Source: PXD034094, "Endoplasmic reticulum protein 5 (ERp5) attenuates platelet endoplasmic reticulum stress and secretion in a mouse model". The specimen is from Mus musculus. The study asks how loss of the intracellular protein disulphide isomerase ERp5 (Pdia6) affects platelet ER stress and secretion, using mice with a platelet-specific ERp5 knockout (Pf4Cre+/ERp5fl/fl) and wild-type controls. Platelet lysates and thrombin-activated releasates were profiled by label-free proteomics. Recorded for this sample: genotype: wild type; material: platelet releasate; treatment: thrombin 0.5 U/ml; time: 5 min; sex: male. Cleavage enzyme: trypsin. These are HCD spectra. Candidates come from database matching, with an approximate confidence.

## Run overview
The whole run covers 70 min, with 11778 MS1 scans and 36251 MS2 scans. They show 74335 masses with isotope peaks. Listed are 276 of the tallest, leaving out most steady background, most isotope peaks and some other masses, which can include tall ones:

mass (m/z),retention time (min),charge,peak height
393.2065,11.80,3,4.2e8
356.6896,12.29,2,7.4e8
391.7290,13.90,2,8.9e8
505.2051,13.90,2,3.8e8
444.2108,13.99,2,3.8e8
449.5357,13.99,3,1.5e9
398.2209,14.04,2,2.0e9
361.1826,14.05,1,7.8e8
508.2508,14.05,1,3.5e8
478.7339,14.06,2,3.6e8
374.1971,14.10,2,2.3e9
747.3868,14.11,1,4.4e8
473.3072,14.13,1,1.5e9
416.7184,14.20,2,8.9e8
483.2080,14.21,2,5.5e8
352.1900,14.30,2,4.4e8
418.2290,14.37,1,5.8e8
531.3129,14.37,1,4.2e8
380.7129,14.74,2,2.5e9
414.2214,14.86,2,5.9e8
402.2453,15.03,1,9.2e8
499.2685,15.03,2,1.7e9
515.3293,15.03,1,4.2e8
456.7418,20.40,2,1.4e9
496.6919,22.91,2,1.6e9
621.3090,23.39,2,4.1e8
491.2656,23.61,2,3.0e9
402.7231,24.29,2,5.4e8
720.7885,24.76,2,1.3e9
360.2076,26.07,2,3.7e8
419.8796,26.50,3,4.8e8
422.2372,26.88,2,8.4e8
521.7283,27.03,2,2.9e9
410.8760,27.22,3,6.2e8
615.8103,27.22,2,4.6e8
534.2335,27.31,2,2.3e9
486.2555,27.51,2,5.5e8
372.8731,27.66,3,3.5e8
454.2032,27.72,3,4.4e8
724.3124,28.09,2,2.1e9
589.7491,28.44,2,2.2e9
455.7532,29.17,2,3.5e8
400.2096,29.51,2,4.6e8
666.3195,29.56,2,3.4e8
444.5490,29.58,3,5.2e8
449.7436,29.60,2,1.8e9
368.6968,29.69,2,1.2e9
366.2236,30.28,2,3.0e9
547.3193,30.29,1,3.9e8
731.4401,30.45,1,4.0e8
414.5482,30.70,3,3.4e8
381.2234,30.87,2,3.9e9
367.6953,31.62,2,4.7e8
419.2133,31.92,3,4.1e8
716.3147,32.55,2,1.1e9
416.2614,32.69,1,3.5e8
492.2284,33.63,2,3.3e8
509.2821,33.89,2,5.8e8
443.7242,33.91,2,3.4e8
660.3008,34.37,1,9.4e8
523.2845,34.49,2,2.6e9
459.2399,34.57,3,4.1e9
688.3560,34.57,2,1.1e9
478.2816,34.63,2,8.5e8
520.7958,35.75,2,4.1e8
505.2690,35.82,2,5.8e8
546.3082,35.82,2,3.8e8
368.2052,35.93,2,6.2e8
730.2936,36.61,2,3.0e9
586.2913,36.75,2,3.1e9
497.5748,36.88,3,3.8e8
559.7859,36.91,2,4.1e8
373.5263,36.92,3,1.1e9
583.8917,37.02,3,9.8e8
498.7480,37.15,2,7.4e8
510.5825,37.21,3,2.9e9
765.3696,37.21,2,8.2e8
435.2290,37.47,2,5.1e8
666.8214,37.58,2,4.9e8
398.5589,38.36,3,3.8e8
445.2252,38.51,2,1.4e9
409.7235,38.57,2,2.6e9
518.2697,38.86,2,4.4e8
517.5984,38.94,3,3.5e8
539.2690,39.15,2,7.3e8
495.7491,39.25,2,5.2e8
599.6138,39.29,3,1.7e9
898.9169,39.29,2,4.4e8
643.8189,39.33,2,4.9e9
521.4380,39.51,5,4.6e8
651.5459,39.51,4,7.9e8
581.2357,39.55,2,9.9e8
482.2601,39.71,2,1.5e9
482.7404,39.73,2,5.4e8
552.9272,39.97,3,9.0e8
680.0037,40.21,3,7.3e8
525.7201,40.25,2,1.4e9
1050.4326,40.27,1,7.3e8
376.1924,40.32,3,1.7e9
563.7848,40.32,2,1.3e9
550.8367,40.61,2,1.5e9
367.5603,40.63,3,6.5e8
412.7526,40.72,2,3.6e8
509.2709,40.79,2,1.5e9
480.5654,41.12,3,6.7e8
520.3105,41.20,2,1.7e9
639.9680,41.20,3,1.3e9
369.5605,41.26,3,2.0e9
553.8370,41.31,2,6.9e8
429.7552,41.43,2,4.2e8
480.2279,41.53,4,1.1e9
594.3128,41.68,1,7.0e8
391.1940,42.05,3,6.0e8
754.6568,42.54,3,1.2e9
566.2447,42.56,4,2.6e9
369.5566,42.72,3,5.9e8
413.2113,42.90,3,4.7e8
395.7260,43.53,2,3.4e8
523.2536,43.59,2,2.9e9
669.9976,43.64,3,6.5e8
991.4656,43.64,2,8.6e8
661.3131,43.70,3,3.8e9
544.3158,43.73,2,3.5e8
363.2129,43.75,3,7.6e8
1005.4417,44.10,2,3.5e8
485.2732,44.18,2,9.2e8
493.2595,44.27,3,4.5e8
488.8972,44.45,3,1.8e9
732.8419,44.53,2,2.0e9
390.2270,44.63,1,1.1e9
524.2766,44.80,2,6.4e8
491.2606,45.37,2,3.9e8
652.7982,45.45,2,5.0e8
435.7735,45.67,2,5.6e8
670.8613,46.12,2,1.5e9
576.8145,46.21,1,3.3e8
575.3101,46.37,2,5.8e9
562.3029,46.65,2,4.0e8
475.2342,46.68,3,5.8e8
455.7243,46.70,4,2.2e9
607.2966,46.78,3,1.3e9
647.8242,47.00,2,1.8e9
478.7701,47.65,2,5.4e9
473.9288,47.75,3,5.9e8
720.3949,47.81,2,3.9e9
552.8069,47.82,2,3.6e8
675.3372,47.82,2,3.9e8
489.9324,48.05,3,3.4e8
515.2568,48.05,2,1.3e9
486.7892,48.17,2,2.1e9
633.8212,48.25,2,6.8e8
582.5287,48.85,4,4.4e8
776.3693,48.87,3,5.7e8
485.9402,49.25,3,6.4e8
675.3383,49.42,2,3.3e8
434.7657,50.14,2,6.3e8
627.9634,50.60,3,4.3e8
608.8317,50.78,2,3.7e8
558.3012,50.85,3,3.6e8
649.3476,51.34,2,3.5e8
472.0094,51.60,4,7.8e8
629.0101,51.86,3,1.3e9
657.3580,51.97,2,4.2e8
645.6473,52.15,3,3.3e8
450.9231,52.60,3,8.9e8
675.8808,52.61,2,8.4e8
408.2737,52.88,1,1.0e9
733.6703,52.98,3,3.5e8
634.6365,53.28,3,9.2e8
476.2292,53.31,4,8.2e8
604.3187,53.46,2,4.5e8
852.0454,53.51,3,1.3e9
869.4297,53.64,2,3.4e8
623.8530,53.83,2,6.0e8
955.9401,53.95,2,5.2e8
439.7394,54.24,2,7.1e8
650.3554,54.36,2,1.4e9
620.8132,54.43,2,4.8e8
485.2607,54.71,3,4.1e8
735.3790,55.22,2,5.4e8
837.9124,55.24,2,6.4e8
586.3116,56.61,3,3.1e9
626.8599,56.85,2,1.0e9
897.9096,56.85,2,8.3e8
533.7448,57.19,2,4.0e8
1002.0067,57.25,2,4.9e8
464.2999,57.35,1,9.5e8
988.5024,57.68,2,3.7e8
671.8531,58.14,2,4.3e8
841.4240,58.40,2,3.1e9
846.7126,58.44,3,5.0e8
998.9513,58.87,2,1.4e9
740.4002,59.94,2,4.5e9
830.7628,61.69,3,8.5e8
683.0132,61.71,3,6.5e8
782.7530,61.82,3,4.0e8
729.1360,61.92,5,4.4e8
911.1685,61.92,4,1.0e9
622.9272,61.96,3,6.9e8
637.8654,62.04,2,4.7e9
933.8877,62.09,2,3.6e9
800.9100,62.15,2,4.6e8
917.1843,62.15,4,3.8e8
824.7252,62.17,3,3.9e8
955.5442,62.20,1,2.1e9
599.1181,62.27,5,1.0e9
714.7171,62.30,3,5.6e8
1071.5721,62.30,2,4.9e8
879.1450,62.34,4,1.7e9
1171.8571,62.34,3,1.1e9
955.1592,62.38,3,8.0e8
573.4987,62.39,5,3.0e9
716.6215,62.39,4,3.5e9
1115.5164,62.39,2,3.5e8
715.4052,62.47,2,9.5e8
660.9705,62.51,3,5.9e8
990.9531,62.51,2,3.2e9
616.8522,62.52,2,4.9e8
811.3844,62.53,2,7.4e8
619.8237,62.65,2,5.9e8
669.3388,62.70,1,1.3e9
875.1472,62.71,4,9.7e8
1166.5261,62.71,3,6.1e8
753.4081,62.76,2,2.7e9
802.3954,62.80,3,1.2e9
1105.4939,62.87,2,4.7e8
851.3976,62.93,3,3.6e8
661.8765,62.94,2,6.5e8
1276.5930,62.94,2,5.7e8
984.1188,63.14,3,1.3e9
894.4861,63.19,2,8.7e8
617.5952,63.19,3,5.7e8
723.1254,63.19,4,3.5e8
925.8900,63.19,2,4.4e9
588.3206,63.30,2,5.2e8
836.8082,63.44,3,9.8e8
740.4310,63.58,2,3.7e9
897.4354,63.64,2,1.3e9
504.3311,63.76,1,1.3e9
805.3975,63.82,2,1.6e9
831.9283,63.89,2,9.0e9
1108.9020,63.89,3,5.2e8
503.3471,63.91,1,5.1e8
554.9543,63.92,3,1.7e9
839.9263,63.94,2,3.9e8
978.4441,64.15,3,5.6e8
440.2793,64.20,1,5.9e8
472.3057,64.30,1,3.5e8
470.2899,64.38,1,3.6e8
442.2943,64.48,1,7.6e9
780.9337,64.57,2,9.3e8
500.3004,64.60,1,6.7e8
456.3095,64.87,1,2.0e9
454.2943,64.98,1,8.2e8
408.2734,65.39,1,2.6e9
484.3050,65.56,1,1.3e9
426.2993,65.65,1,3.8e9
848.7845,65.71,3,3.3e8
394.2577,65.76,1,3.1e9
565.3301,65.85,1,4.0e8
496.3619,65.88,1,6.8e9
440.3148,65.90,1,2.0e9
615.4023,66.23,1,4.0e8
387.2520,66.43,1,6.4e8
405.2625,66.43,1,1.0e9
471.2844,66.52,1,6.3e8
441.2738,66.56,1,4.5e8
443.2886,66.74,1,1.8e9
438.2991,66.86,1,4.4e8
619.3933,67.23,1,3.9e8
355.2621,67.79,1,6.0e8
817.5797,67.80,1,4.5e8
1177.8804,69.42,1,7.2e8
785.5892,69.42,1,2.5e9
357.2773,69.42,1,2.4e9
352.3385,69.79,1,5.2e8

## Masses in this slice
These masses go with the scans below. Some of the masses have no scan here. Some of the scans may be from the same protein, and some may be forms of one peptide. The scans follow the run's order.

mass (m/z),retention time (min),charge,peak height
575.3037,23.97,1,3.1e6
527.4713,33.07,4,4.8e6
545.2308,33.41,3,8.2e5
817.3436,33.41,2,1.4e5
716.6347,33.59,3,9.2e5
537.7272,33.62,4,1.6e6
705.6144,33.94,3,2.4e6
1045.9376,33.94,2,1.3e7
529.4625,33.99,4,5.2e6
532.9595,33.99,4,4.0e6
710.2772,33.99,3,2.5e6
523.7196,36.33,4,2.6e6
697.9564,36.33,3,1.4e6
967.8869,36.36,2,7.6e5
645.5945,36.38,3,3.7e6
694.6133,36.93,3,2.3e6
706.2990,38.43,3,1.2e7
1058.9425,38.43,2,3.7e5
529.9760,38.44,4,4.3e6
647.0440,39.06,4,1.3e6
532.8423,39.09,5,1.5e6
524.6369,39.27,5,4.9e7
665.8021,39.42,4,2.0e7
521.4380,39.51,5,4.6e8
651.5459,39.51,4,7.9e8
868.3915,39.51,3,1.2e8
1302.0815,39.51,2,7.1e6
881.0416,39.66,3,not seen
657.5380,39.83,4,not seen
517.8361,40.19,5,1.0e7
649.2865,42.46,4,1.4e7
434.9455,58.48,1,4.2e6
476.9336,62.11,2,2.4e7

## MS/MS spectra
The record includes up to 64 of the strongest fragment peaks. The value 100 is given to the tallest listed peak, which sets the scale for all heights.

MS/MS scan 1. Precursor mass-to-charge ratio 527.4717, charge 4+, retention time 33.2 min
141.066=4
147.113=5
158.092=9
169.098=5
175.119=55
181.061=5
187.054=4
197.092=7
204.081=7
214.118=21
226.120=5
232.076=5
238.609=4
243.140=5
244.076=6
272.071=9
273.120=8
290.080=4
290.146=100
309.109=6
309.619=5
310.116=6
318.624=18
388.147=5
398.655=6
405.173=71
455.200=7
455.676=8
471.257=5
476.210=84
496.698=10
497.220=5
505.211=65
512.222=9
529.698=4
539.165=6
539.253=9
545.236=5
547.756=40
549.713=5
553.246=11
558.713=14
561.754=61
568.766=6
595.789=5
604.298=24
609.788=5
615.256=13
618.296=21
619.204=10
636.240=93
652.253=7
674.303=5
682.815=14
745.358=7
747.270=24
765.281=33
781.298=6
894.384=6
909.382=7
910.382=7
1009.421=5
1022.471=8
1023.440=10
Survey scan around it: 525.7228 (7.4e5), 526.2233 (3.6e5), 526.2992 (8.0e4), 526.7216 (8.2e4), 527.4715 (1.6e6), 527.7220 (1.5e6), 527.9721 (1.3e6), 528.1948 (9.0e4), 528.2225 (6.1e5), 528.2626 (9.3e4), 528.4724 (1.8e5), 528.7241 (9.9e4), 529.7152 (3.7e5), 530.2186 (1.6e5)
Candidate sequences:
* VNKEC[Carbamidomethyl]C[Carbamidomethyl]H[Oxidation]GDLLEC[Carbamidomethyl]ADDR [0.70]
Peak labels:
158.092 y1-NH3
175.119 y1
197.092 b2-NH3
204.081 C[Carbamidomethyl]A-CO internal
214.118 b2
232.076 C[Carbamidomethyl]A internal
238.609 y4++
272.071 EC[Carbamidomethyl]-H2O internal
273.120 y2-NH3
290.080 EC[Carbamidomethyl] internal
290.146 y2
309.619 y5-H2O++
318.624 y5++
388.147 y3-NH3
405.173 y3
471.257 b4
476.210 y4
549.713 b9-H2O++
558.713 b9++
615.256 b10++
636.240 y5
747.270 y6-H2O
765.281 y6

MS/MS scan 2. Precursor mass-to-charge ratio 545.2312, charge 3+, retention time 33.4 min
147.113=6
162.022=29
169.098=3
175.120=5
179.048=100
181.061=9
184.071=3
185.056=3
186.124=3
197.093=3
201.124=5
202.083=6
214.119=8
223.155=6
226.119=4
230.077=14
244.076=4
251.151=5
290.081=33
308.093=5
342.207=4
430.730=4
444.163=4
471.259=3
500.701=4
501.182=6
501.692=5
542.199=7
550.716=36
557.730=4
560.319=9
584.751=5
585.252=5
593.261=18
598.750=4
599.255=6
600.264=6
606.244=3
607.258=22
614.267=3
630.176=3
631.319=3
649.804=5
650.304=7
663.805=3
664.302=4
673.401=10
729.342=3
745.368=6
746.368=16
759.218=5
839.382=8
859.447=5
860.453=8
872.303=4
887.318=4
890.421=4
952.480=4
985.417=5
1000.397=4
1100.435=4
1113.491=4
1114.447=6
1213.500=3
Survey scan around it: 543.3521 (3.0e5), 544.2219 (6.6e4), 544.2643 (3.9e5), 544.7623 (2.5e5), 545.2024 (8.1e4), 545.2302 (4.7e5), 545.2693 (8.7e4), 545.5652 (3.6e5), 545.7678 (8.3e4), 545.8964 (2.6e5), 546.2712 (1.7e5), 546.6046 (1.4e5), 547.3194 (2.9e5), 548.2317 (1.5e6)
Candidate sequences:
* VNKEC[Carbamidomethyl]C[Carbamidomethyl]HGDLLEC[Carbamidomethyl] [0.99]
Peak labels:
179.048 y1
186.124 a2
197.093 b2-NH3
214.119 b2
290.081 y2-H2O
308.093 y2
342.207 b3
471.259 b4
542.199 b9-NH3++
550.716 b9++
598.750 b10-NH3++
607.258 b10++
614.267 b5-NH3
663.805 b11++
664.302 b11++ 13C
985.417 b8
1100.435 b9
1213.500 b10

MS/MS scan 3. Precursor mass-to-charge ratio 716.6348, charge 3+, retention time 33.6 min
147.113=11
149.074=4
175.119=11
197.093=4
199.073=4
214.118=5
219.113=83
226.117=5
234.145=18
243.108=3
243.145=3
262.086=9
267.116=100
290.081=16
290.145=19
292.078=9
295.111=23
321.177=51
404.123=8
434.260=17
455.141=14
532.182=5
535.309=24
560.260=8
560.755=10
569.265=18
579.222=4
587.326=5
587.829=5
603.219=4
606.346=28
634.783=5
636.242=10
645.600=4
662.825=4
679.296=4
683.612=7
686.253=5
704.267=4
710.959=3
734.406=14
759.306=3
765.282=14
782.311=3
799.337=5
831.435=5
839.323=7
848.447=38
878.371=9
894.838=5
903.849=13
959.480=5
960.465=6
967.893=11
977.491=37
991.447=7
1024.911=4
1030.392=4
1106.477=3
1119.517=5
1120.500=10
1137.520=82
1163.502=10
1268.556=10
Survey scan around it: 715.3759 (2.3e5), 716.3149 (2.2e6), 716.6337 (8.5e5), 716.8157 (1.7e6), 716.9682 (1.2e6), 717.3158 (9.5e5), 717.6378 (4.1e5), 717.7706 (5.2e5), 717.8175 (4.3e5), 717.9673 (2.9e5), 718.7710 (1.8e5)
Candidate sequences:
* VNKEC[Carbamidomethyl]C[Carbamidomethyl]H[Carbamidomethyl]GDLLEC[Carbamidomethyl]ADDR [0.90]
Peak labels:
175.119 y1
197.093 b2-NH3
214.118 b2
290.145 y2
579.222 b9++
636.242 y5
645.600 y15+++
679.296 y11++
683.612 y16+++
710.959 precursor-NH3+++
759.306 y12++
765.282 y6
839.323 y13++
878.371 y7
894.838 y14-H2O++
903.849 y14++
967.893 y15++
991.447 y8
1024.911 y16++
1106.477 y9
1163.502 y10

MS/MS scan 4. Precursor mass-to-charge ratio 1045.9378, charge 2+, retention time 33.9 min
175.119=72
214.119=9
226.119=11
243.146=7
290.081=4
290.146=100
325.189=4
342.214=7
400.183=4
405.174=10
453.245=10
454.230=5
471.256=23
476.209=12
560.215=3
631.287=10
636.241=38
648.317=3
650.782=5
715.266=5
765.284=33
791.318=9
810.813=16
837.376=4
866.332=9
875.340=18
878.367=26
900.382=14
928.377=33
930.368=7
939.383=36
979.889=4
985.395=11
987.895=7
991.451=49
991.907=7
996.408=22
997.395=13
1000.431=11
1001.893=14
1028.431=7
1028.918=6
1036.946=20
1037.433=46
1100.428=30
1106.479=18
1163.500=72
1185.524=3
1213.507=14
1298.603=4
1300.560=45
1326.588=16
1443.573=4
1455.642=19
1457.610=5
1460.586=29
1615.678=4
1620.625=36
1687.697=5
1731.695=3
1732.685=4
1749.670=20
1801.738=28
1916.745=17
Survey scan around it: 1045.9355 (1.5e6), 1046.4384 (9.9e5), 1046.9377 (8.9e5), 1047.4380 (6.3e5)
Compared with scan 3, the neutral mass is about 57.02 Da lighter. Recurring here: scan 3's y1, y2, y5, y6, y7, y8, y9 and y10. Shifted by that mass, divided by the ion's charge: scan 3's y11++ to 650.782, y13++ to 810.813, y14++ to 875.340, y15++ to 939.383, y16++ to 996.408.
Candidate sequences:
* VNKEC[Carbamidomethyl]C[Carbamidomethyl]HGDLLEC[Carbamidomethyl]ADDR [0.99]
Peak labels:
175.119 y1
214.119 b2
243.146 NK internal
290.081 EC[Carbamidomethyl] internal
290.146 y2
325.189 b3-NH3
342.214 b3
405.174 y3
453.245 b4-H2O
454.230 b4-NH3
471.256 b4
476.209 y4
631.287 b5
636.241 y5
650.782 y11++
765.284 y6
791.318 b6
810.813 y13++
866.332 y14-H2O++
875.340 y14++
878.367 y7
900.382 a7
928.377 b7
930.368 y15-H2O++
939.383 y15++
985.395 b8
987.895 y16-NH3++
991.451 y8
996.408 y16++
1036.946 precursor-H2O++
1037.433 precursor-NH3++
1100.428 b9
1106.479 y9
1163.500 y10
1213.507 b10
1298.603 a11
1300.560 y11
1326.588 b11
1443.573 y12-NH3
1455.642 b12
1460.586 y12
1615.678 b13
1620.625 y13
1749.670 y14
1801.738 b15
1916.745 b16

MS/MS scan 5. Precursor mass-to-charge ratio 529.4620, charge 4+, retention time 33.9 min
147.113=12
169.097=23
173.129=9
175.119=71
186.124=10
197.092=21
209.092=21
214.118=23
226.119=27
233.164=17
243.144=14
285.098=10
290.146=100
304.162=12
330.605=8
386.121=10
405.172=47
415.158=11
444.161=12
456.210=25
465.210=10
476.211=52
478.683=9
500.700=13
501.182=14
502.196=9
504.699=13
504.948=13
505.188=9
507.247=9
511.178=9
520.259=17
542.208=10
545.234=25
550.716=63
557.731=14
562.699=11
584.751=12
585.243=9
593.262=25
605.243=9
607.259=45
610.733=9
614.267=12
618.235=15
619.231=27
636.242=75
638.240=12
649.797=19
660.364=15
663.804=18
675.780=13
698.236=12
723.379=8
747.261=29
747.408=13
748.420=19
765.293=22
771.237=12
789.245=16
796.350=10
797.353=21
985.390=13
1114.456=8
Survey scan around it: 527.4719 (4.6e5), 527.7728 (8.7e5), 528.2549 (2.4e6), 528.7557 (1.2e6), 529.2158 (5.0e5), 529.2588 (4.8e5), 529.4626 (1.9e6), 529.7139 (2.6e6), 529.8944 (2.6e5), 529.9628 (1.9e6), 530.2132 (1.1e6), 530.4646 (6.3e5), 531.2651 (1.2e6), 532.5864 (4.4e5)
Relative to scan 4, the neutral mass is about 23.96 Da heavier. The peaks in common include that scan's b2, b8, y1, y2, y3, y4 and y5. Shifted by that mass: that scan's y6 to 789.245.
Candidate sequences:
* VNKEC[Carbamidomethyl]C[Carbamidomethyl]HGDLLEC[Carbamidomethyl]ADDR and an aluminium ion in place of three protons (+23.958 Da), position not fixed by the fragments [0.90]
Peak labels:
175.119 y1
186.124 a2
197.092 b2-NH3
214.118 b2
243.144 NK internal
290.146 y2
386.121 y6-H2O++
405.172 y3
444.161 y14++++
476.211 y4
504.699 y16++++
504.948 y16++++ 13C
542.208 b9-NH3++
550.716 b9++
607.259 b10++
614.267 b5-NH3
618.235 y5-H2O
636.242 y5
663.804 b11++
771.237 y6-H2O
789.245 y6
985.390 b8

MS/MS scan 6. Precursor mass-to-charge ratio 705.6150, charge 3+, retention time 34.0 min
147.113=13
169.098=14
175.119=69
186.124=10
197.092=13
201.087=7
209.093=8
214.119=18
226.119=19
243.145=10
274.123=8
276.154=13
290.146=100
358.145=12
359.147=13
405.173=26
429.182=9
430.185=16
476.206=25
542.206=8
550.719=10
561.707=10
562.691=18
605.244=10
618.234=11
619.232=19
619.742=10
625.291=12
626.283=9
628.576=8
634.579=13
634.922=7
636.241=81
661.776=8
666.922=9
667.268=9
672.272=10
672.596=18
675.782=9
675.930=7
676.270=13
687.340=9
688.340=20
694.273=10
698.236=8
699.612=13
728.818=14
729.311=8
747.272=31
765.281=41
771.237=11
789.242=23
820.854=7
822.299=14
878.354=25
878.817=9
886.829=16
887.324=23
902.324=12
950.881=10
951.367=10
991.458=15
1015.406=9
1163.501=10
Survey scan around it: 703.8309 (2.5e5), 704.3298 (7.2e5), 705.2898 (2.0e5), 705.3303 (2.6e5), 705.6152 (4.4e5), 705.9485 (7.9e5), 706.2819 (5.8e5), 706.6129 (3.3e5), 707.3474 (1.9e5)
Same neutral mass as scan 5, in a different charge state and at about the same time. A modification may sit on another residue here, which would move the fragments between the two sites. Recurring here: that scan's b2, y1, y2, y3, y4 and y5.
Candidate sequences:
* VNKEC[Carbamidomethyl]C[Carbamidomethyl]HGDLLEC[Carbamidomethyl]ADDR + an aluminium ion in place of three protons (+23.958 Da) (site open) [0.90]
Peak labels:
175.119 y1
186.124 a2
197.092 b2-NH3
214.119 b2
243.145 NK internal
290.146 y2
405.173 y3
476.206 y4
562.691 b9++
618.234 y5-H2O
619.232 b10++
634.579 y15+++
636.241 y5
667.268 b11-NH3++
672.596 y16+++
675.782 b11++
699.612 precursor-H2O+++
747.272 y6-H2O
765.281 y6
878.354 y7
878.817 y14-NH3++
887.324 y14++
951.367 y15++
991.458 y8
1163.501 y10

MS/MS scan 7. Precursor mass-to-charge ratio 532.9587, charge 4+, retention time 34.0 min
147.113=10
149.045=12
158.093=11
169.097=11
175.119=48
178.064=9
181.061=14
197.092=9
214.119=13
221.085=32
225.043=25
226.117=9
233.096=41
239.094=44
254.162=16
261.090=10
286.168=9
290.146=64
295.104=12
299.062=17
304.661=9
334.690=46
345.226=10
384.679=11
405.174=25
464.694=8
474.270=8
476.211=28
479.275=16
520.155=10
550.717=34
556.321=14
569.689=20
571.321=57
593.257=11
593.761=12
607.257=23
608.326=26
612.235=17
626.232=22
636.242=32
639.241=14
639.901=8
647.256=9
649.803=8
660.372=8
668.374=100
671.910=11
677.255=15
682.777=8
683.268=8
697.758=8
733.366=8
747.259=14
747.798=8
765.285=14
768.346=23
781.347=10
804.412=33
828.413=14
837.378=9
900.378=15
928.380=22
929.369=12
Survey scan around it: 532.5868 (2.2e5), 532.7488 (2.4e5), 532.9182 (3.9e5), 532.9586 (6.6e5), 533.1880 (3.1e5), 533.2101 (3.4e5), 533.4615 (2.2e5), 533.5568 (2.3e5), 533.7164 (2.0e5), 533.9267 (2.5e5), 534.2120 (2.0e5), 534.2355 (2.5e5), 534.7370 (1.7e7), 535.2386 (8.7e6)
Compared with scan 3, this peptide measures about 19.08 Da lighter. The peaks in common include scan 3's b2, y1, y2, y5 and y6. Shifted by that mass, divided by the ion's charge: that scan's b9++ to 569.689, y15+++ to 639.241, y16+++ to 677.255.
Candidate sequences:
* VNKEC[Carbamidomethyl]C[Carbamidomethyl]HGDLLEC[Carbamidomethyl]ADDR + a calcium ion in place of two protons (+37.947 Da) (site open) [0.90]
Peak labels:
158.093 y1-NH3
175.119 y1
197.092 b2-NH3
214.119 b2
290.146 y2
405.174 y3
464.694 b7++
476.211 y4
569.689 b9++
626.232 b10++
636.242 y5
639.241 y15+++
677.255 y16+++
682.777 b11++
765.285 y6
900.378 a7
928.380 b7

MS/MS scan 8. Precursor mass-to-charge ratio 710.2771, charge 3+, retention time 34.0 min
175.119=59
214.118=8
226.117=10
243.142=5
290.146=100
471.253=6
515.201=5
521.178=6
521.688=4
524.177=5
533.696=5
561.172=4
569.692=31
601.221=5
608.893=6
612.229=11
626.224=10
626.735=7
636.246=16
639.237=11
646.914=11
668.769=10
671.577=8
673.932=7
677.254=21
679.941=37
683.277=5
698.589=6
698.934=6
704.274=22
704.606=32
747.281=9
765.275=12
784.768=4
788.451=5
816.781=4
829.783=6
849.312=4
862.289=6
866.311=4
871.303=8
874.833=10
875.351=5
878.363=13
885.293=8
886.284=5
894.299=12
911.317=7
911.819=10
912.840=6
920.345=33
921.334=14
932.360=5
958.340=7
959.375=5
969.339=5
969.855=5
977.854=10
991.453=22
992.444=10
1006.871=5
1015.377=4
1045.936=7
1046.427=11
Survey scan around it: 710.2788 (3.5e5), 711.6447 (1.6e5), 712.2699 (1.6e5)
Same neutral mass as scan 7, at another charge and at about the same time. Shared peaks include scan 7's b9++, b10++, y1, y2, y5, y6, y15+++ and y16+++.
Candidate sequences:
* VNKEC[Carbamidomethyl]C[Carbamidomethyl]HGDLLEC[Carbamidomethyl]ADDR, carrying a calcium ion in place of two protons (+37.947 Da) at an undetermined site [0.90]
Peak labels:
175.119 y1
214.118 b2
290.146 y2
471.253 b4
561.172 b9-NH3++
569.692 b9++
601.221 y10++
626.224 b10++
636.246 y5
639.237 y15+++
677.254 y16+++
704.274 precursor-H2O+++
704.606 precursor-NH3+++
747.281 b12++
765.275 y6
829.783 y13++
878.363 y7
885.293 y14-H2O++
894.299 y14++
911.819 b15-NH3++
920.345 b15++
958.340 y15++
969.339 b16-NH3++
977.854 b16++
991.453 y8
1006.871 y16-NH3++
1015.377 y16++

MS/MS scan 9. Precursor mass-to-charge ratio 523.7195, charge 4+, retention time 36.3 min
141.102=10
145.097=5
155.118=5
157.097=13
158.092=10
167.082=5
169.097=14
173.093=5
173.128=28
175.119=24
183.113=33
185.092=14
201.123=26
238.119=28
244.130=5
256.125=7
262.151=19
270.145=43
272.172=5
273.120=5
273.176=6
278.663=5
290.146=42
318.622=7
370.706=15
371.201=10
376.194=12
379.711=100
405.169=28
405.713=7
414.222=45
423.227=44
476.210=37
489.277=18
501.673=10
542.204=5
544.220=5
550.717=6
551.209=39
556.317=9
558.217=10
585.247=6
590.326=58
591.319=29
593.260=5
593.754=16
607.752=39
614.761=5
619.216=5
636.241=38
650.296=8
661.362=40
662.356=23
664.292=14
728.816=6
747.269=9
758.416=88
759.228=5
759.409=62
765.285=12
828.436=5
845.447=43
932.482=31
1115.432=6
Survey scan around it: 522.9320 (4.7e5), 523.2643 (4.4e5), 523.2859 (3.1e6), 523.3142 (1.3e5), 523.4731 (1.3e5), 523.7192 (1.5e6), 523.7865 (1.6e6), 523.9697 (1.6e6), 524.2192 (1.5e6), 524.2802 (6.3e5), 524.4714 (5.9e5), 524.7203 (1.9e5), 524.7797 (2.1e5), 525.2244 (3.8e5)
Compared with scan 4, this peptide measures about 0.99 Da heavier. Shared peaks include that scan's y1, y2, y3, y4, y5 and y6.
Candidate sequences:
* VN[Deamidated]KEC[Carbamidomethyl]C[Carbamidomethyl]HGDLLEC[Carbamidomethyl]ADDR [0.95]
Peak labels:
158.092 y1-NH3
175.119 y1
273.120 y2-NH3
290.146 y2
318.622 y5++
405.169 y3
476.210 y4
542.204 b9-H2O++
551.209 b9++
607.752 b10++
619.216 y5-NH3
636.241 y5
664.292 b11++
728.816 b12++
747.269 y6-H2O
765.285 y6

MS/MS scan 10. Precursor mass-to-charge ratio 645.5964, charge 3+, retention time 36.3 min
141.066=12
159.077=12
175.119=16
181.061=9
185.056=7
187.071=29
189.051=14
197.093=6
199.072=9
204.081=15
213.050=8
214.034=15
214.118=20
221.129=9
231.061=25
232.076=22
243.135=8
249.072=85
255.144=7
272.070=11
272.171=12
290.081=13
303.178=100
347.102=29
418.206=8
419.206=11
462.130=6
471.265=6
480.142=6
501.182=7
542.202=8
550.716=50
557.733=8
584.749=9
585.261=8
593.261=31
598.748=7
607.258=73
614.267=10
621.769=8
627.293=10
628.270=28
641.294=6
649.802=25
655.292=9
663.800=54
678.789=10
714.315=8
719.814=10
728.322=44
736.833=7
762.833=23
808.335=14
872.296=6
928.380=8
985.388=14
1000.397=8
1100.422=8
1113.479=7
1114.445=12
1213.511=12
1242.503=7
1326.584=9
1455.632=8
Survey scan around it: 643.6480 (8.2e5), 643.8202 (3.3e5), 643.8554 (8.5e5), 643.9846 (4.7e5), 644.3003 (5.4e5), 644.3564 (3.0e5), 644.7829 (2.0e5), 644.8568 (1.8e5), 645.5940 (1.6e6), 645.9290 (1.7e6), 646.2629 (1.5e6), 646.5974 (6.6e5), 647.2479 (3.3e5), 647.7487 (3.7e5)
Relative to scan 4, this peptide measures about 156.09 Da lighter. Shared peaks include scan 4's b2, b7, b8, b9, b10, b11 and b12. Moved by the same mass: that scan's y5 to 480.142 (y4 here).
Candidate sequences:
* VNKEC[Carbamidomethyl]C[Carbamidomethyl]HGDLLEC[Carbamidomethyl]ADD [0.99]
Peak labels:
159.077 AD-CO internal
187.071 AD internal
197.093 b2-NH3
204.081 C[Carbamidomethyl]A-CO internal
214.118 b2
231.061 y2-H2O
232.076 C[Carbamidomethyl]A internal
243.135 LE internal
249.072 y2
272.070 EC[Carbamidomethyl]-H2O internal
290.081 EC[Carbamidomethyl] internal
347.102 C[Carbamidomethyl]AD internal
462.130 y4-H2O
480.142 y4
542.202 b9-NH3++
550.716 b9++
598.748 b10-NH3++
607.258 b10++
614.267 b5-NH3
655.292 b11-NH3++
663.800 b11++
719.814 b12-NH3++
728.322 b12++
808.335 b13++
928.380 b7
985.388 b8
1100.422 b9
1213.511 b10
1326.584 b11
1455.632 b12

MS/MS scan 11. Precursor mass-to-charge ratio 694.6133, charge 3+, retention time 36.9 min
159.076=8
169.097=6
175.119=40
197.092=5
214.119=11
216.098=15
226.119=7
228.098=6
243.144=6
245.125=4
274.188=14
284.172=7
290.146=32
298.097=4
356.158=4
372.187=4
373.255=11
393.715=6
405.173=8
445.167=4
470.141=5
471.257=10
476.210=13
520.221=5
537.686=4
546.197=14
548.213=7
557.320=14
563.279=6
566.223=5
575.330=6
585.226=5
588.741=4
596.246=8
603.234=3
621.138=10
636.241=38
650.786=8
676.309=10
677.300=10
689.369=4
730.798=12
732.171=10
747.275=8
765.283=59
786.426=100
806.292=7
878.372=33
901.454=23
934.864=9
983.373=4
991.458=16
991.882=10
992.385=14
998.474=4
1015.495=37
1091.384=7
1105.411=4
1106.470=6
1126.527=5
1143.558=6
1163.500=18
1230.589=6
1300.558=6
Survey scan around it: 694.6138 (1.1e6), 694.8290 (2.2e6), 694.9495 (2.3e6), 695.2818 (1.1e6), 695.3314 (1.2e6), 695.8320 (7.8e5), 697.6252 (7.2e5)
Against scan 4, this peptide measures about 9.04 Da lighter. The peaks in common include scan 4's y5, y6, y7, y8, y9, y10, y11 and y11++. Shifted by that mass, divided by the ion's charge: scan 4's b9 to 1091.384, y13++ to 806.292, y15++ to 934.864, y16++ to 991.882.
Candidate sequences:
* VNKEC[Trioxidation]C[Carbamidomethyl]HGDLLEC[Carbamidomethyl]ADDR [0.90]
Peak labels:
175.119 y1
197.092 b2-NH3
214.119 b2
243.144 NK internal
290.146 y2
298.097 C[Carbamidomethyl]H internal
372.187 NKE internal
405.173 y3
471.257 b4
476.210 y4
537.686 b9-NH3++
546.197 b9++
636.241 y5
650.786 y11++
730.798 y12++
747.275 y6-H2O
765.283 y6
806.292 y13++
878.372 y7
934.864 y15++
983.373 y16-NH3++
991.458 y8
991.882 y16++
992.385 y16++ 13C
1091.384 b9
1106.470 y9
1163.500 y10
1300.558 y11

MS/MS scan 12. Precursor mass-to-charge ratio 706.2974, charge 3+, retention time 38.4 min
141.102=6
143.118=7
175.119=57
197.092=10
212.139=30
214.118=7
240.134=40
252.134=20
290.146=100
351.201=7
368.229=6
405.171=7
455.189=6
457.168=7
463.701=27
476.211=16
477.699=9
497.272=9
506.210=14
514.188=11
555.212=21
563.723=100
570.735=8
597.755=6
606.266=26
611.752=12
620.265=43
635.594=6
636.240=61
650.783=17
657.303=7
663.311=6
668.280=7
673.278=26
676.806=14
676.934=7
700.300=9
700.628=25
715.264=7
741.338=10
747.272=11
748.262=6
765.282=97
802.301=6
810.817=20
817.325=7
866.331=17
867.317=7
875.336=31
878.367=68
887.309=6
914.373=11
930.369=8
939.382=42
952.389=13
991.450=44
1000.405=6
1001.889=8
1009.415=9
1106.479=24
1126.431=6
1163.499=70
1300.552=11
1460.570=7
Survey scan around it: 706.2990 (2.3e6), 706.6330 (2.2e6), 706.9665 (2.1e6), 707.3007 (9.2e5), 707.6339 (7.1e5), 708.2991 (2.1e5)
Candidate sequences: not identified

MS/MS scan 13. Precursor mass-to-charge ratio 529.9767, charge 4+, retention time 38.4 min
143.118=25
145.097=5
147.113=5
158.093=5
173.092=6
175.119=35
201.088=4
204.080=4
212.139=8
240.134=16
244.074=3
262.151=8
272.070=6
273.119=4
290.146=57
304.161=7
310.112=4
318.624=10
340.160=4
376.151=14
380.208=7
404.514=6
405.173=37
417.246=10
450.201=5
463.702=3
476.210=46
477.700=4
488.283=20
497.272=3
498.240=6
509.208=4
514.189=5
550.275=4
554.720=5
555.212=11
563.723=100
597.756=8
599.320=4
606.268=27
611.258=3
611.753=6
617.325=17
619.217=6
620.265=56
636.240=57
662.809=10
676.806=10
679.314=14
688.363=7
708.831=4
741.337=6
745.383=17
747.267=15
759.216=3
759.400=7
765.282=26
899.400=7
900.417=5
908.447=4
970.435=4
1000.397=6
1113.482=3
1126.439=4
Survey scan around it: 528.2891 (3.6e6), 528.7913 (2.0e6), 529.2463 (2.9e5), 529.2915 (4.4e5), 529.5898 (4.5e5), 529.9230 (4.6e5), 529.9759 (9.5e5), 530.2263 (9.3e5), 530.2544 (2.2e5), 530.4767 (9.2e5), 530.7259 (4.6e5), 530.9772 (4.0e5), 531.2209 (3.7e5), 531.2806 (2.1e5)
Against scan 4, the neutral mass is about 26.02 Da heavier. Shared peaks include that scan's y1, y2, y3, y4, y5 and y6. Shifted by that mass: that scan's b2 to 240.134, b4 to 497.272, b9 to 1126.439.
Candidate sequences:
* [Delta:H(2)C(2)]-VNKEC[Carbamidomethyl]C[Carbamidomethyl]HGDLLEC[Carbamidomethyl]ADDR [0.85]
Peak labels:
158.093 y1-NH3
175.119 y1
212.139 a2
240.134 b2
273.119 y2-NH3
290.146 y2
310.112 y5-NH3++
318.624 y5++
376.151 b9+++
405.173 y3
476.210 y4
477.700 b7++
497.272 b4
554.720 b9-H2O++
555.212 b9-NH3++
563.723 b9++
611.258 b10-H2O++
611.753 b10-NH3++
619.217 y5-NH3
620.265 b10++
636.240 y5
676.806 b11++
747.267 y6-H2O
765.282 y6
1126.439 b9

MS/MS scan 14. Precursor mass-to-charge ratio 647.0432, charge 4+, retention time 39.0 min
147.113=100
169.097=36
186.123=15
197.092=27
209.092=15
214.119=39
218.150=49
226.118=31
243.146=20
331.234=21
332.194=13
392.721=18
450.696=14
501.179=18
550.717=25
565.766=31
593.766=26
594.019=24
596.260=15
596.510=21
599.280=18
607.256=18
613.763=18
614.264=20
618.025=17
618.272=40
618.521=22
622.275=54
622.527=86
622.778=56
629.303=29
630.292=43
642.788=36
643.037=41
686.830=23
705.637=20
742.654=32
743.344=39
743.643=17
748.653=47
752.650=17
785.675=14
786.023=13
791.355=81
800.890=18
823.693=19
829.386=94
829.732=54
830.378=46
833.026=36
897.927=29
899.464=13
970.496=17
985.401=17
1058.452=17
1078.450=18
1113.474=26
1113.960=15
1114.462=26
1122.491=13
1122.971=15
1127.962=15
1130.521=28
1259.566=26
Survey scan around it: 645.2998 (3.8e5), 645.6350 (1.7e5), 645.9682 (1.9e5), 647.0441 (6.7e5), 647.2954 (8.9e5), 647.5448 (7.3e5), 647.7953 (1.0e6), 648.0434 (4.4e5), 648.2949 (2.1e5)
Candidate sequences:
* VNKEC[Carbamidomethyl]C[Carbamidomethyl]HGDLLEC[Carbamidomethyl]ADD[Dehydrated]RAELAK [0.45]
* VNKEC[Carbamidomethyl]C[Carbamidomethyl]HGDLLEC[Carbamidomethyl]ADDRAE[Dehydrated]LAK [0.35]
* VNKEC[Carbamidomethyl]C[Carbamidomethyl]HGDLLEC[Carbamidomethyl]AD[Dehydrated]DRAELAK [0.05]
Same sequence; the site is what is uncertain.
Peak labels, assuming the first:
147.113 y1
186.123 a2
197.092 b2-NH3
214.119 b2
218.150 y2
243.146 NK internal
331.234 y3
392.721 y7++
550.717 b9++
565.766 y10++
593.766 y20++++
594.019 y20++++ 13C
607.256 b10++
614.264 b5-NH3
622.275 y21++++
622.527 y21++++ 13C
622.778 y21++++ 13C2
630.292 y11++
642.788 precursor-NH3++++
643.037 precursor-NH3++++ 13C
686.830 y12++
705.637 y18+++
748.653 y19+++
791.355 y20+++
800.890 y14++
829.386 y15++
897.927 y16++
899.464 y8
970.496 y9
985.401 b8
1113.474 y19-H2O++
1113.960 y19-NH3++
1114.462 y19-NH3++ 13C
1122.491 y19++
1127.962 b19++
1130.521 y10
1259.566 y11

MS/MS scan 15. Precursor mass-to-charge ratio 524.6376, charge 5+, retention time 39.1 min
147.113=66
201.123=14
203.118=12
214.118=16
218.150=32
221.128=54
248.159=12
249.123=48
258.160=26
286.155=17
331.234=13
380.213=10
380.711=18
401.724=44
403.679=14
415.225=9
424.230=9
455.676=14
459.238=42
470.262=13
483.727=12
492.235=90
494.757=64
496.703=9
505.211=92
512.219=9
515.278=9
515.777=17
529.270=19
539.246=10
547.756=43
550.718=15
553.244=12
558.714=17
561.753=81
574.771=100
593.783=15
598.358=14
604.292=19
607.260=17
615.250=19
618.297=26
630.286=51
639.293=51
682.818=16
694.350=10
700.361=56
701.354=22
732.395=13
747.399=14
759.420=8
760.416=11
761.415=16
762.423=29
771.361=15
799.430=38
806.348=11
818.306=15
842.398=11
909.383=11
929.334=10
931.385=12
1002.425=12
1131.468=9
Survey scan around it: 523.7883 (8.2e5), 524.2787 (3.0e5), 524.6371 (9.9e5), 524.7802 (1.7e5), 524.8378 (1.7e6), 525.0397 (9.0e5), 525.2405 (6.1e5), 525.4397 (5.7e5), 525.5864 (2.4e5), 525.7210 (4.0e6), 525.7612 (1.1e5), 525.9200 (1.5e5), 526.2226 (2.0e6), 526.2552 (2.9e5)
Candidate sequences:
* VNKEC[Carbamidomethyl]C[Carbamidomethyl]H[Oxidation]GDLLEC[Carbamidomethyl]ADDRAELAK [0.65]
Peak labels:
147.113 y1
201.123 y2-NH3
214.118 b2
218.150 y2
331.234 y3
401.724 y7++
459.238 y8++
494.757 y9++
558.714 b9++
574.771 y10++
615.250 b10++
630.286 y11-H2O++
639.293 y11++

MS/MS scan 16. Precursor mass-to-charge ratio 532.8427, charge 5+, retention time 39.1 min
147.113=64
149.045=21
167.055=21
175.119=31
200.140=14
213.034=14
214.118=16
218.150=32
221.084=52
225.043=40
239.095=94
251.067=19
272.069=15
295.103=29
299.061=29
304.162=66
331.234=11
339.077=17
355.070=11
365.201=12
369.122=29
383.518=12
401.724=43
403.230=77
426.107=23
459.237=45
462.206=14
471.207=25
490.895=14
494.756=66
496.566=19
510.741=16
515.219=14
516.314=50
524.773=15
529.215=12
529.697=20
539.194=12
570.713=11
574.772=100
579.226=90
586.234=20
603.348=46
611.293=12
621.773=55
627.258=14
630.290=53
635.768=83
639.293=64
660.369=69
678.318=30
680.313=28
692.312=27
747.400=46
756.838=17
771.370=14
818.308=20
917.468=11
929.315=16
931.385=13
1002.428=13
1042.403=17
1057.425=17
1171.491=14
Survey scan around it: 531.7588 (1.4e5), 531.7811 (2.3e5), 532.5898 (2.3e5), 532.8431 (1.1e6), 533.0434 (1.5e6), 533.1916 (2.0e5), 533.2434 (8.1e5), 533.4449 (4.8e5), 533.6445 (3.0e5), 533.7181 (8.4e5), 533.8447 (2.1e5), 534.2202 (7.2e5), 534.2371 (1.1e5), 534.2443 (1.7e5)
Candidate sequences:
* VNKEC[Carbamidomethyl]C[Carbamidomethyl]H[Carbamidomethyl]GDLLEC[Carbamidomethyl]ADDRAELAK [0.35]
* [Carbamidomethyl]-VNKEC[Carbamidomethyl]C[Carbamidomethyl]HGDLLEC[Carbamidomethyl]ADDRAELAK [0.15]
* VNK[Carbamidomethyl]EC[Carbamidomethyl]C[Carbamidomethyl]HGDLLEC[Carbamidomethyl]ADDRAELAK [0.10]
* VNKE[Carbamidomethyl]C[Carbamidomethyl]C[Carbamidomethyl]HGDLLEC[Carbamidomethyl]ADDRAELAK [0.05]
Same sequence; the site is what is uncertain.
Peak labels, assuming the first:
147.113 y1
200.140 y2-H2O
214.118 b2
218.150 y2
331.234 y3
383.518 y10+++
401.724 y7++
459.237 y8++
494.756 y9++
570.713 b9-NH3++
574.772 y10++
579.226 b9++
627.258 b10-NH3++
630.290 y11-H2O++
635.768 b10++
639.293 y11++
692.312 b11++
756.838 b12++
917.468 y8

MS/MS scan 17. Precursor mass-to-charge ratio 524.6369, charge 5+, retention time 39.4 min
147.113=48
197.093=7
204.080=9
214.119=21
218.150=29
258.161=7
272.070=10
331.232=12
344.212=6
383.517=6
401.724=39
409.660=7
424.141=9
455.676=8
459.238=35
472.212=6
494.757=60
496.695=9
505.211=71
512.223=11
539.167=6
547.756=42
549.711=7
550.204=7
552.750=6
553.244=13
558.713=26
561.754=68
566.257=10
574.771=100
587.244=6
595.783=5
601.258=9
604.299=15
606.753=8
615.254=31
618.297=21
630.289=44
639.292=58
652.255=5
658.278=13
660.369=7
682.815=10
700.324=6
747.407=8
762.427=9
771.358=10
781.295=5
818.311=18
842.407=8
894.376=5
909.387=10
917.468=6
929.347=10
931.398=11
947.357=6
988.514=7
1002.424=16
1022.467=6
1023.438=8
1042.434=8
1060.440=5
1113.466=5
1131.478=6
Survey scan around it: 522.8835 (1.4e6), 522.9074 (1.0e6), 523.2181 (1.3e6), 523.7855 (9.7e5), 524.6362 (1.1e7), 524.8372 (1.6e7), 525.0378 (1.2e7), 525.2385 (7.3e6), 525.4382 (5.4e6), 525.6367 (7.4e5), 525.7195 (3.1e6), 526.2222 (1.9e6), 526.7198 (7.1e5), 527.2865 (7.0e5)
Candidate sequences:
* VNKEC[Carbamidomethyl]C[Carbamidomethyl]H[Oxidation]GDLLEC[Carbamidomethyl]ADDRAELAK [0.70]
Peak labels:
147.113 y1
197.093 b2-NH3
214.119 b2
218.150 y2
331.232 y3
344.212 y6++
383.517 y10+++
401.724 y7++
459.238 y8++
472.212 DRAE internal
494.757 y9++
549.711 b9-H2O++
550.204 b9-NH3++
558.713 b9++
566.257 y10-NH3++
574.771 y10++
615.254 b10++
630.289 y11-H2O++
639.292 y11++
917.468 y8
988.514 y9

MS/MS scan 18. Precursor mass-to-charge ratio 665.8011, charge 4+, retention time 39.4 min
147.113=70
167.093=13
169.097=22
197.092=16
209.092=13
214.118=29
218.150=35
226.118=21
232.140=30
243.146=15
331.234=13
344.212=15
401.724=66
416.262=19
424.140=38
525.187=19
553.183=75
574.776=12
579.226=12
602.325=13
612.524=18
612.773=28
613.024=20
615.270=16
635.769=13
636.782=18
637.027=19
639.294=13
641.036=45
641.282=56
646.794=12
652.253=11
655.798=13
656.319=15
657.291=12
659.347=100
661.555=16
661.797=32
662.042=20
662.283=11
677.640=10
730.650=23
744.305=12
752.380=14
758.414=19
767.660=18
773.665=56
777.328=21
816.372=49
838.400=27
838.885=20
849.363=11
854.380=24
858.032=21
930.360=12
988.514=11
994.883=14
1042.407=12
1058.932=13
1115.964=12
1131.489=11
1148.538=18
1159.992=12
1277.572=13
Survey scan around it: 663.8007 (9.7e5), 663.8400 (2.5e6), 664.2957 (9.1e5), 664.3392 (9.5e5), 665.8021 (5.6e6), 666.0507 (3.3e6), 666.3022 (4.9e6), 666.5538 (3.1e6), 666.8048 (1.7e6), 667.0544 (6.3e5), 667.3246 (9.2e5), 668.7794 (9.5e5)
Relative to scan 3, the neutral mass is about 512.29 Da heavier. Shared peaks include that scan's b2 and b9++. Shifted by that mass, divided by the ion's charge: that scan's y5 to 1148.538 (y10 here), y6 to 1277.572 (y11 here), y14++ to 1159.992 (y19++ here), y15+++ to 816.372 (y20+++ here), y16+++ to 854.380 (y21+++ here).
Candidate sequences:
* VNKEC[Carbamidomethyl]C[Carbamidomethyl]H[Carbamidomethyl]GDLLEC[Carbamidomethyl]ADDRAELAK [0.60]
* VNK[Carbamidomethyl]EC[Carbamidomethyl]C[Carbamidomethyl]HGDLLEC[Carbamidomethyl]ADDRAELAK [0.20]
* VNKE[Carbamidomethyl]C[Carbamidomethyl]C[Carbamidomethyl]HGDLLEC[Carbamidomethyl]ADDRAELAK [0.10]
Same sequence; the site is what is uncertain.
Peak labels, assuming the first:
147.113 y1
197.092 b2-NH3
214.118 b2
218.150 y2
243.146 NK internal
331.234 y3
344.212 y6++
401.724 y7++
574.776 y10++
579.226 b9++
612.524 y20++++
612.773 y20++++ 13C
613.024 y20++++ 13C2
635.769 b10++
639.294 y11++
641.036 y21++++
641.282 y21++++ 13C
730.650 y18+++
752.380 y13++
773.665 y19+++
777.328 b19+++
816.372 y20+++
838.400 y15++
854.380 y21+++
988.514 y9
1042.407 b8
1148.538 y10
1159.992 y19++
1277.572 y11

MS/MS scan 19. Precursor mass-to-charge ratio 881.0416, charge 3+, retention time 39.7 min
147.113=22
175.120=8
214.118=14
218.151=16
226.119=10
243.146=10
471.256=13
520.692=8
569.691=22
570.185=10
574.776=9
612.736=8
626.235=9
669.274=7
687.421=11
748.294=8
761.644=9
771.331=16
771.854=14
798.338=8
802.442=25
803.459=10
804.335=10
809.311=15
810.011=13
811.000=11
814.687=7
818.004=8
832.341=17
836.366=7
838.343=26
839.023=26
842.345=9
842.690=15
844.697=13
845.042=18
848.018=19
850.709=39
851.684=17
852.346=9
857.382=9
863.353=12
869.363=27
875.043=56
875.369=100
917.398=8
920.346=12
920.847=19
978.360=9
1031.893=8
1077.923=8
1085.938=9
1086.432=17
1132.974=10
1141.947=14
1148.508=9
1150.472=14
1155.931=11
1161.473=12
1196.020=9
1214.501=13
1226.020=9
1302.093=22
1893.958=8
Against scan 8, the neutral mass is about 512.29 Da heavier. The peaks in common include scan 8's b2, b4, b9++, b10++ and b15++. Moved by the same mass, divided by the ion's charge: scan 8's y1 to 687.421 (y6 here), y2 to 802.442 (y7 here), y10++ to 857.382 (y15++ here), y13++ to 1085.938 (y18++ here), y15++ to 1214.501 (y20++ here).
Candidate sequences:
* VNKEC[Carbamidomethyl]C[Carbamidomethyl]HGDLLEC[Carbamidomethyl]ADDRAELAK and a calcium ion in place of two protons (+37.947 Da), position not fixed by the fragments [0.90]
Peak labels:
147.113 y1
214.118 b2
218.151 y2
471.256 b4
569.691 b9++
574.776 y10++
626.235 b10++
687.421 y6
802.442 y7
810.011 y20+++
848.018 y21+++
857.382 y15++
875.043 precursor-H2O+++
875.369 precursor-NH3+++
917.398 y16-NH3++
920.346 b15++
920.847 b15++ 13C
1085.938 y18++
1086.432 y18++ 13C
1141.947 y19-NH3++
1150.472 y19++
1155.931 b19++
1214.501 y20++

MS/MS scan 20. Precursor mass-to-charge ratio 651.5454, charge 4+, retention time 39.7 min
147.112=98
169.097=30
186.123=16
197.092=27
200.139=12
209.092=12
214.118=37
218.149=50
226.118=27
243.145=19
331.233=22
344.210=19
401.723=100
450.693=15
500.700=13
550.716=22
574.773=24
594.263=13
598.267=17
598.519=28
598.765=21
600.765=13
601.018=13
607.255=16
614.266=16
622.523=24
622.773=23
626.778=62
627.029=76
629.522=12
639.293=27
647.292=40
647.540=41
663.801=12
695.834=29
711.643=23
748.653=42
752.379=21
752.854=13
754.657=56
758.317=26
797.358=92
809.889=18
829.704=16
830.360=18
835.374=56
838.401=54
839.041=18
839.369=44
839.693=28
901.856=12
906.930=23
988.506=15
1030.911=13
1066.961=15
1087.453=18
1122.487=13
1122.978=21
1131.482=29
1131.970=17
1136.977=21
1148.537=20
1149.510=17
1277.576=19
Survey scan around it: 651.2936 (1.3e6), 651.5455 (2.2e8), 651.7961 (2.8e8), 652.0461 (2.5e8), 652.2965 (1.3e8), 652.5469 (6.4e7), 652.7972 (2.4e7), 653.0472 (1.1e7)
Compared with scan 19, the neutral mass is about 37.95 Da lighter. The peaks in common include that scan's b2, y1, y2 and y10++. Shifted by that mass, divided by the ion's charge: that scan's b9++ to 550.716, b10++ to 607.255, b19++ to 1136.977, y15++ to 838.401, y18++ to 1066.961.
Candidate sequences:
* VNKEC[Carbamidomethyl]C[Carbamidomethyl]HGDLLEC[Carbamidomethyl]ADDRAELAK [0.99]
Peak labels:
147.112 y1
186.123 a2
197.092 b2-NH3
200.139 y2-H2O
214.118 b2
218.149 y2
243.145 NK internal
331.233 y3
344.210 y6++
401.723 y7++
550.716 b9++
574.773 y10++
598.267 y20++++
598.519 y20++++ 13C
598.765 y20++++ 13C2
607.255 b10++
626.778 y21++++
627.029 y21++++ 13C
639.293 y11++
647.292 precursor-NH3++++
647.540 precursor-NH3++++ 13C
663.801 b11++
695.834 y12++
711.643 y18+++
752.379 y13++
754.657 y19+++
758.317 b19+++
797.358 y20+++
809.889 y14++
835.374 y21+++
838.401 y15++
906.930 y16++
988.506 y9
1066.961 y18++
1122.487 y19-H2O++
1122.978 y19-NH3++
1131.482 y19++
1136.977 b19++
1148.537 y10
1277.576 y11

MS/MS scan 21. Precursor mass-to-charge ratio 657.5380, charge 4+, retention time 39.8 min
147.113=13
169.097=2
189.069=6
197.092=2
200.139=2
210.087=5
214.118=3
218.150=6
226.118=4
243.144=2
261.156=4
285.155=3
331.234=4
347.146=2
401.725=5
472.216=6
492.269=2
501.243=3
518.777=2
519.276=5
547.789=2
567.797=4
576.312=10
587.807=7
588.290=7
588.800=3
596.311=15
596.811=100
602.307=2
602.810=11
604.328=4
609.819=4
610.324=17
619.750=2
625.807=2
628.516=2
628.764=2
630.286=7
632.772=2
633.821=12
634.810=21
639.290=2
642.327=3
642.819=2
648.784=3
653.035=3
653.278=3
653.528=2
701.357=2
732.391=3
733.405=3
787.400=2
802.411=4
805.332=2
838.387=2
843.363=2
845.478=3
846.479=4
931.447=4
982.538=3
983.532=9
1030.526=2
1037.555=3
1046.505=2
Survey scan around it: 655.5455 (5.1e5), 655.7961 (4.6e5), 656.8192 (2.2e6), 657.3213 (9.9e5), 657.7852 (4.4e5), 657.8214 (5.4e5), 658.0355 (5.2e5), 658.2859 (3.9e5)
Candidate sequences:
* VNKEC[Carbamidomethyl]C[Carbamidomethyl]HGDLLEC[Carbamidomethyl]ADDRAELAK with an aluminium ion in place of three protons (+23.958 Da); the site is not settled [0.40]
Peak labels:
147.113 y1
197.092 b2-NH3
200.139 y2-H2O
214.118 b2
218.150 y2
331.234 y3
401.725 y7++
630.286 y11-H2O++
632.772 y21++++
639.290 y11++
653.035 precursor-H2O++++
653.278 precursor-NH3++++
653.528 precursor-NH3++++ 13C
805.332 y20+++
838.387 y15++
843.363 y21+++

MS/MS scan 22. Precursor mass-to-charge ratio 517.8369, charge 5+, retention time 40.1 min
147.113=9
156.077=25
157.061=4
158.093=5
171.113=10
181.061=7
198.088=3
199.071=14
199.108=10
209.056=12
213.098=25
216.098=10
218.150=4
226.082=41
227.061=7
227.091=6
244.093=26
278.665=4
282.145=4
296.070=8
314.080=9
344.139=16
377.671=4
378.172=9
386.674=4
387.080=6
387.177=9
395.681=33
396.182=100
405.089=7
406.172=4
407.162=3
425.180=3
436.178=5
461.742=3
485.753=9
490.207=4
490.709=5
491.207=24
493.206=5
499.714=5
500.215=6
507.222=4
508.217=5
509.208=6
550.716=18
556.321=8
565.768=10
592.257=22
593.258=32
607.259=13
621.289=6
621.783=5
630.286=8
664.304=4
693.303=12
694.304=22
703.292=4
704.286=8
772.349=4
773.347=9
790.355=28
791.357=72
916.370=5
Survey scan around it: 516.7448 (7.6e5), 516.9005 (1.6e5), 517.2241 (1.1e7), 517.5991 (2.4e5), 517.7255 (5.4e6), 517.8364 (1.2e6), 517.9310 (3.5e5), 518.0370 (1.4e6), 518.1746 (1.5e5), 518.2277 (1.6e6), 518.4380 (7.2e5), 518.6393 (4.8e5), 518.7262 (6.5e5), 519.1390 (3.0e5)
Candidate sequences:
* VNKEC[Carbamidomethyl]C[Carbamidomethyl]HGDLLEC[Carbamidomethyl]AD[Dehydrated]DRAELAK [0.15]
* VNKEC[Carbamidomethyl]C[Carbamidomethyl]HGDLLEC[Carbamidomethyl]ADD[Dehydrated]RAELAK [0.15]
* VNKEC[Carbamidomethyl]C[Carbamidomethyl]HGDLLEC[Carbamidomethyl]ADDRAE[Dehydrated]LAK [0.10]
Same sequence; the site is what is uncertain.
Peak labels, assuming the first:
147.113 y1
218.150 y2
485.753 y9++
493.206 b8++
550.716 b9++
565.768 y10++
607.259 b10++
621.289 y11-H2O++
621.783 y11-NH3++
630.286 y11++
791.357 y20+++

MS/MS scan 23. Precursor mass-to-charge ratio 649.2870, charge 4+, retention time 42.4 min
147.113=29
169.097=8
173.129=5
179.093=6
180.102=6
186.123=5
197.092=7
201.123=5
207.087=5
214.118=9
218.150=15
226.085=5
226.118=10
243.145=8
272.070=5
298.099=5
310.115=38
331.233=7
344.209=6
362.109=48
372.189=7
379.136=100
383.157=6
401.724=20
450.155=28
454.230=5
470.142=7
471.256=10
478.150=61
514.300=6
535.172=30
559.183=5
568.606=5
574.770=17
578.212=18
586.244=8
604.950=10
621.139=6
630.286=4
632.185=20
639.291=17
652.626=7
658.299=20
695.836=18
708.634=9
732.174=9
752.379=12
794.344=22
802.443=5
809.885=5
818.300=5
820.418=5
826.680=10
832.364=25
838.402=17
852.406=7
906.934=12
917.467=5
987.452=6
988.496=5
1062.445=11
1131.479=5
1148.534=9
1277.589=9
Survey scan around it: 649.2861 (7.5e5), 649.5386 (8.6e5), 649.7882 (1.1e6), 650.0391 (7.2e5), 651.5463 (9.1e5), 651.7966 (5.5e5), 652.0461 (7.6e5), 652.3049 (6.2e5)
Against scan 20, this peptide measures about 9.03 Da lighter. The peaks in common include scan 20's y10++, y11, y11++, y12++, y13++, y14++, y15++ and y16++. Shifted by that mass, divided by the ion's charge: scan 20's y18++ to 1062.445, y18+++ to 708.634, y20+++ to 794.344, y21+++ to 832.364.
Candidate sequences:
* VNKEC[Trioxidation]C[Carbamidomethyl]HGDLLEC[Carbamidomethyl]ADDRAELAK [0.90]
Peak labels:
147.113 y1
186.123 a2
197.092 b2-NH3
201.123 y2-NH3
214.118 b2
218.150 y2
243.145 NK internal
298.099 C[Carbamidomethyl]H internal
310.115 HGD internal
331.233 y3
344.209 y6++
372.189 NKE internal
401.724 y7++
454.230 b4-NH3
470.142 C[Carbamidomethyl]HGD internal
471.256 b4
574.770 y10++
604.950 y16+++
630.286 y11-H2O++
639.291 y11++
658.299 y17+++
695.836 y12++
708.634 y18+++
752.379 y13++
794.344 y20+++
802.443 y7
809.885 y14++
832.364 y21+++
838.402 y15++
906.934 y16++
917.467 y8
988.496 y9
1062.445 y18++
1148.534 y10
1277.589 y11

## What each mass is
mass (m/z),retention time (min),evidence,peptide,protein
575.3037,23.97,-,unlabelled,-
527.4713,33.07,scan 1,VNKEC[Carbamidomethyl]C[Carbamidomethyl]H[Oxidation]GDLLEC[Carbamidomethyl]ADDR (uncertain),"Alb, if the peptide is right"
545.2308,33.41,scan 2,VNKEC[Carbamidomethyl]C[Carbamidomethyl]HGDLLEC[Carbamidomethyl],Alb
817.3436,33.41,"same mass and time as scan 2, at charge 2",VNKEC[Carbamidomethyl]C[Carbamidomethyl]HGDLLEC[Carbamidomethyl],Alb
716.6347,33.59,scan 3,VNKEC[Carbamidomethyl]C[Carbamidomethyl]H[Carbamidomethyl]GDLLEC[Carbamidomethyl]ADDR,Alb
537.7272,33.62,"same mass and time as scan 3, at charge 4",VNKEC[Carbamidomethyl]C[Carbamidomethyl]H[Carbamidomethyl]GDLLEC[Carbamidomethyl]ADDR,Alb
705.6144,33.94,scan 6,VNKEC[Carbamidomethyl]C[Carbamidomethyl]HGDLLEC[Carbamidomethyl]ADDR with an aluminium ion in place of three protons (+23.958 Da) (unlocalised),Alb
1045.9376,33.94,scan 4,VNKEC[Carbamidomethyl]C[Carbamidomethyl]HGDLLEC[Carbamidomethyl]ADDR,Alb
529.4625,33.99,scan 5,VNKEC[Carbamidomethyl]C[Carbamidomethyl]HGDLLEC[Carbamidomethyl]ADDR with an aluminium ion in place of three protons (+23.958 Da); the site is not settled,Alb
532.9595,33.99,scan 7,VNKEC[Carbamidomethyl]C[Carbamidomethyl]HGDLLEC[Carbamidomethyl]ADDR with a calcium ion in place of two protons (+37.947 Da) (unlocalised),Alb
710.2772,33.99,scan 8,VNKEC[Carbamidomethyl]C[Carbamidomethyl]HGDLLEC[Carbamidomethyl]ADDR with a calcium ion in place of two protons (+37.947 Da) (unlocalised),Alb
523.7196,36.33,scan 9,VN[Deamidated]KEC[Carbamidomethyl]C[Carbamidomethyl]HGDLLEC[Carbamidomethyl]ADDR,Alb
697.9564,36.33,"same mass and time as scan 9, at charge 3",VN[Deamidated]KEC[Carbamidomethyl]C[Carbamidomethyl]HGDLLEC[Carbamidomethyl]ADDR,Alb
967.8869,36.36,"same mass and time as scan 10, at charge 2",VNKEC[Carbamidomethyl]C[Carbamidomethyl]HGDLLEC[Carbamidomethyl]ADD,Alb
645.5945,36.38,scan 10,VNKEC[Carbamidomethyl]C[Carbamidomethyl]HGDLLEC[Carbamidomethyl]ADD,Alb
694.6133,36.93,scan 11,VNKEC[Trioxidation]C[Carbamidomethyl]HGDLLEC[Carbamidomethyl]ADDR,Alb
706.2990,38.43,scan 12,unlabelled,-
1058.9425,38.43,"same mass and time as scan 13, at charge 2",[Delta:H(2)C(2)]-VNKEC[Carbamidomethyl]C[Carbamidomethyl]HGDLLEC[Carbamidomethyl]ADDR,Alb
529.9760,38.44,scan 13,[Delta:H(2)C(2)]-VNKEC[Carbamidomethyl]C[Carbamidomethyl]HGDLLEC[Carbamidomethyl]ADDR,Alb
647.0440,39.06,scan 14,VNKEC[Carbamidomethyl]C[Carbamidomethyl]HGDLLEC[Carbamidomethyl]ADD[Dehydrated]RAELAK (site uncertain),Alb
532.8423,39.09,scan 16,VNKEC[Carbamidomethyl]C[Carbamidomethyl]H[Carbamidomethyl]GDLLEC[Carbamidomethyl]ADDRAELAK (only a guess),"Alb, if the peptide is right"
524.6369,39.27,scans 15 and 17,VNKEC[Carbamidomethyl]C[Carbamidomethyl]H[Oxidation]GDLLEC[Carbamidomethyl]ADDRAELAK (uncertain),"Alb, if the peptide is right"
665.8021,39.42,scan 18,VNKEC[Carbamidomethyl]C[Carbamidomethyl]H[Carbamidomethyl]GDLLEC[Carbamidomethyl]ADDRAELAK (site uncertain),Alb
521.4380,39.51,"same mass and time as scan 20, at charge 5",VNKEC[Carbamidomethyl]C[Carbamidomethyl]HGDLLEC[Carbamidomethyl]ADDRAELAK,Alb
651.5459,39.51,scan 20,VNKEC[Carbamidomethyl]C[Carbamidomethyl]HGDLLEC[Carbamidomethyl]ADDRAELAK,Alb
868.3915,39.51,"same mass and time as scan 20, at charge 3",VNKEC[Carbamidomethyl]C[Carbamidomethyl]HGDLLEC[Carbamidomethyl]ADDRAELAK,Alb
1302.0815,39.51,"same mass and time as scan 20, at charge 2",VNKEC[Carbamidomethyl]C[Carbamidomethyl]HGDLLEC[Carbamidomethyl]ADDRAELAK,Alb
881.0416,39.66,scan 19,VNKEC[Carbamidomethyl]C[Carbamidomethyl]HGDLLEC[Carbamidomethyl]ADDRAELAK with a calcium ion in place of two protons (+37.947 Da); the site is not settled,Alb
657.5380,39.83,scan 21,VNKEC[Carbamidomethyl]C[Carbamidomethyl]HGDLLEC[Carbamidomethyl]ADDRAELAK with an aluminium ion in place of three protons (+23.958 Da); the site is not settled (only a guess),"Alb, if the peptide is right"
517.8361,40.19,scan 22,VNKEC[Carbamidomethyl]C[Carbamidomethyl]HGDLLEC[Carbamidomethyl]AD[Dehydrated]DRAELAK (only a guess),"Alb, if the peptide is right"
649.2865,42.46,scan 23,VNKEC[Trioxidation]C[Carbamidomethyl]HGDLLEC[Carbamidomethyl]ADDRAELAK,Alb
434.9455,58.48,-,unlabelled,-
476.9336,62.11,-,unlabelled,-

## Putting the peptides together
- Scans 2, 3, 4, 5, 6, 7, 8, 9, 10, 11, 13, 14, 18, 19, 20 and 23: 4 peptides of Albumin (Alb, P07724). These scans cover residues 265-286 of its 608 residues. Scans 1, 15, 16, 17, 21 and 22 may belong here too.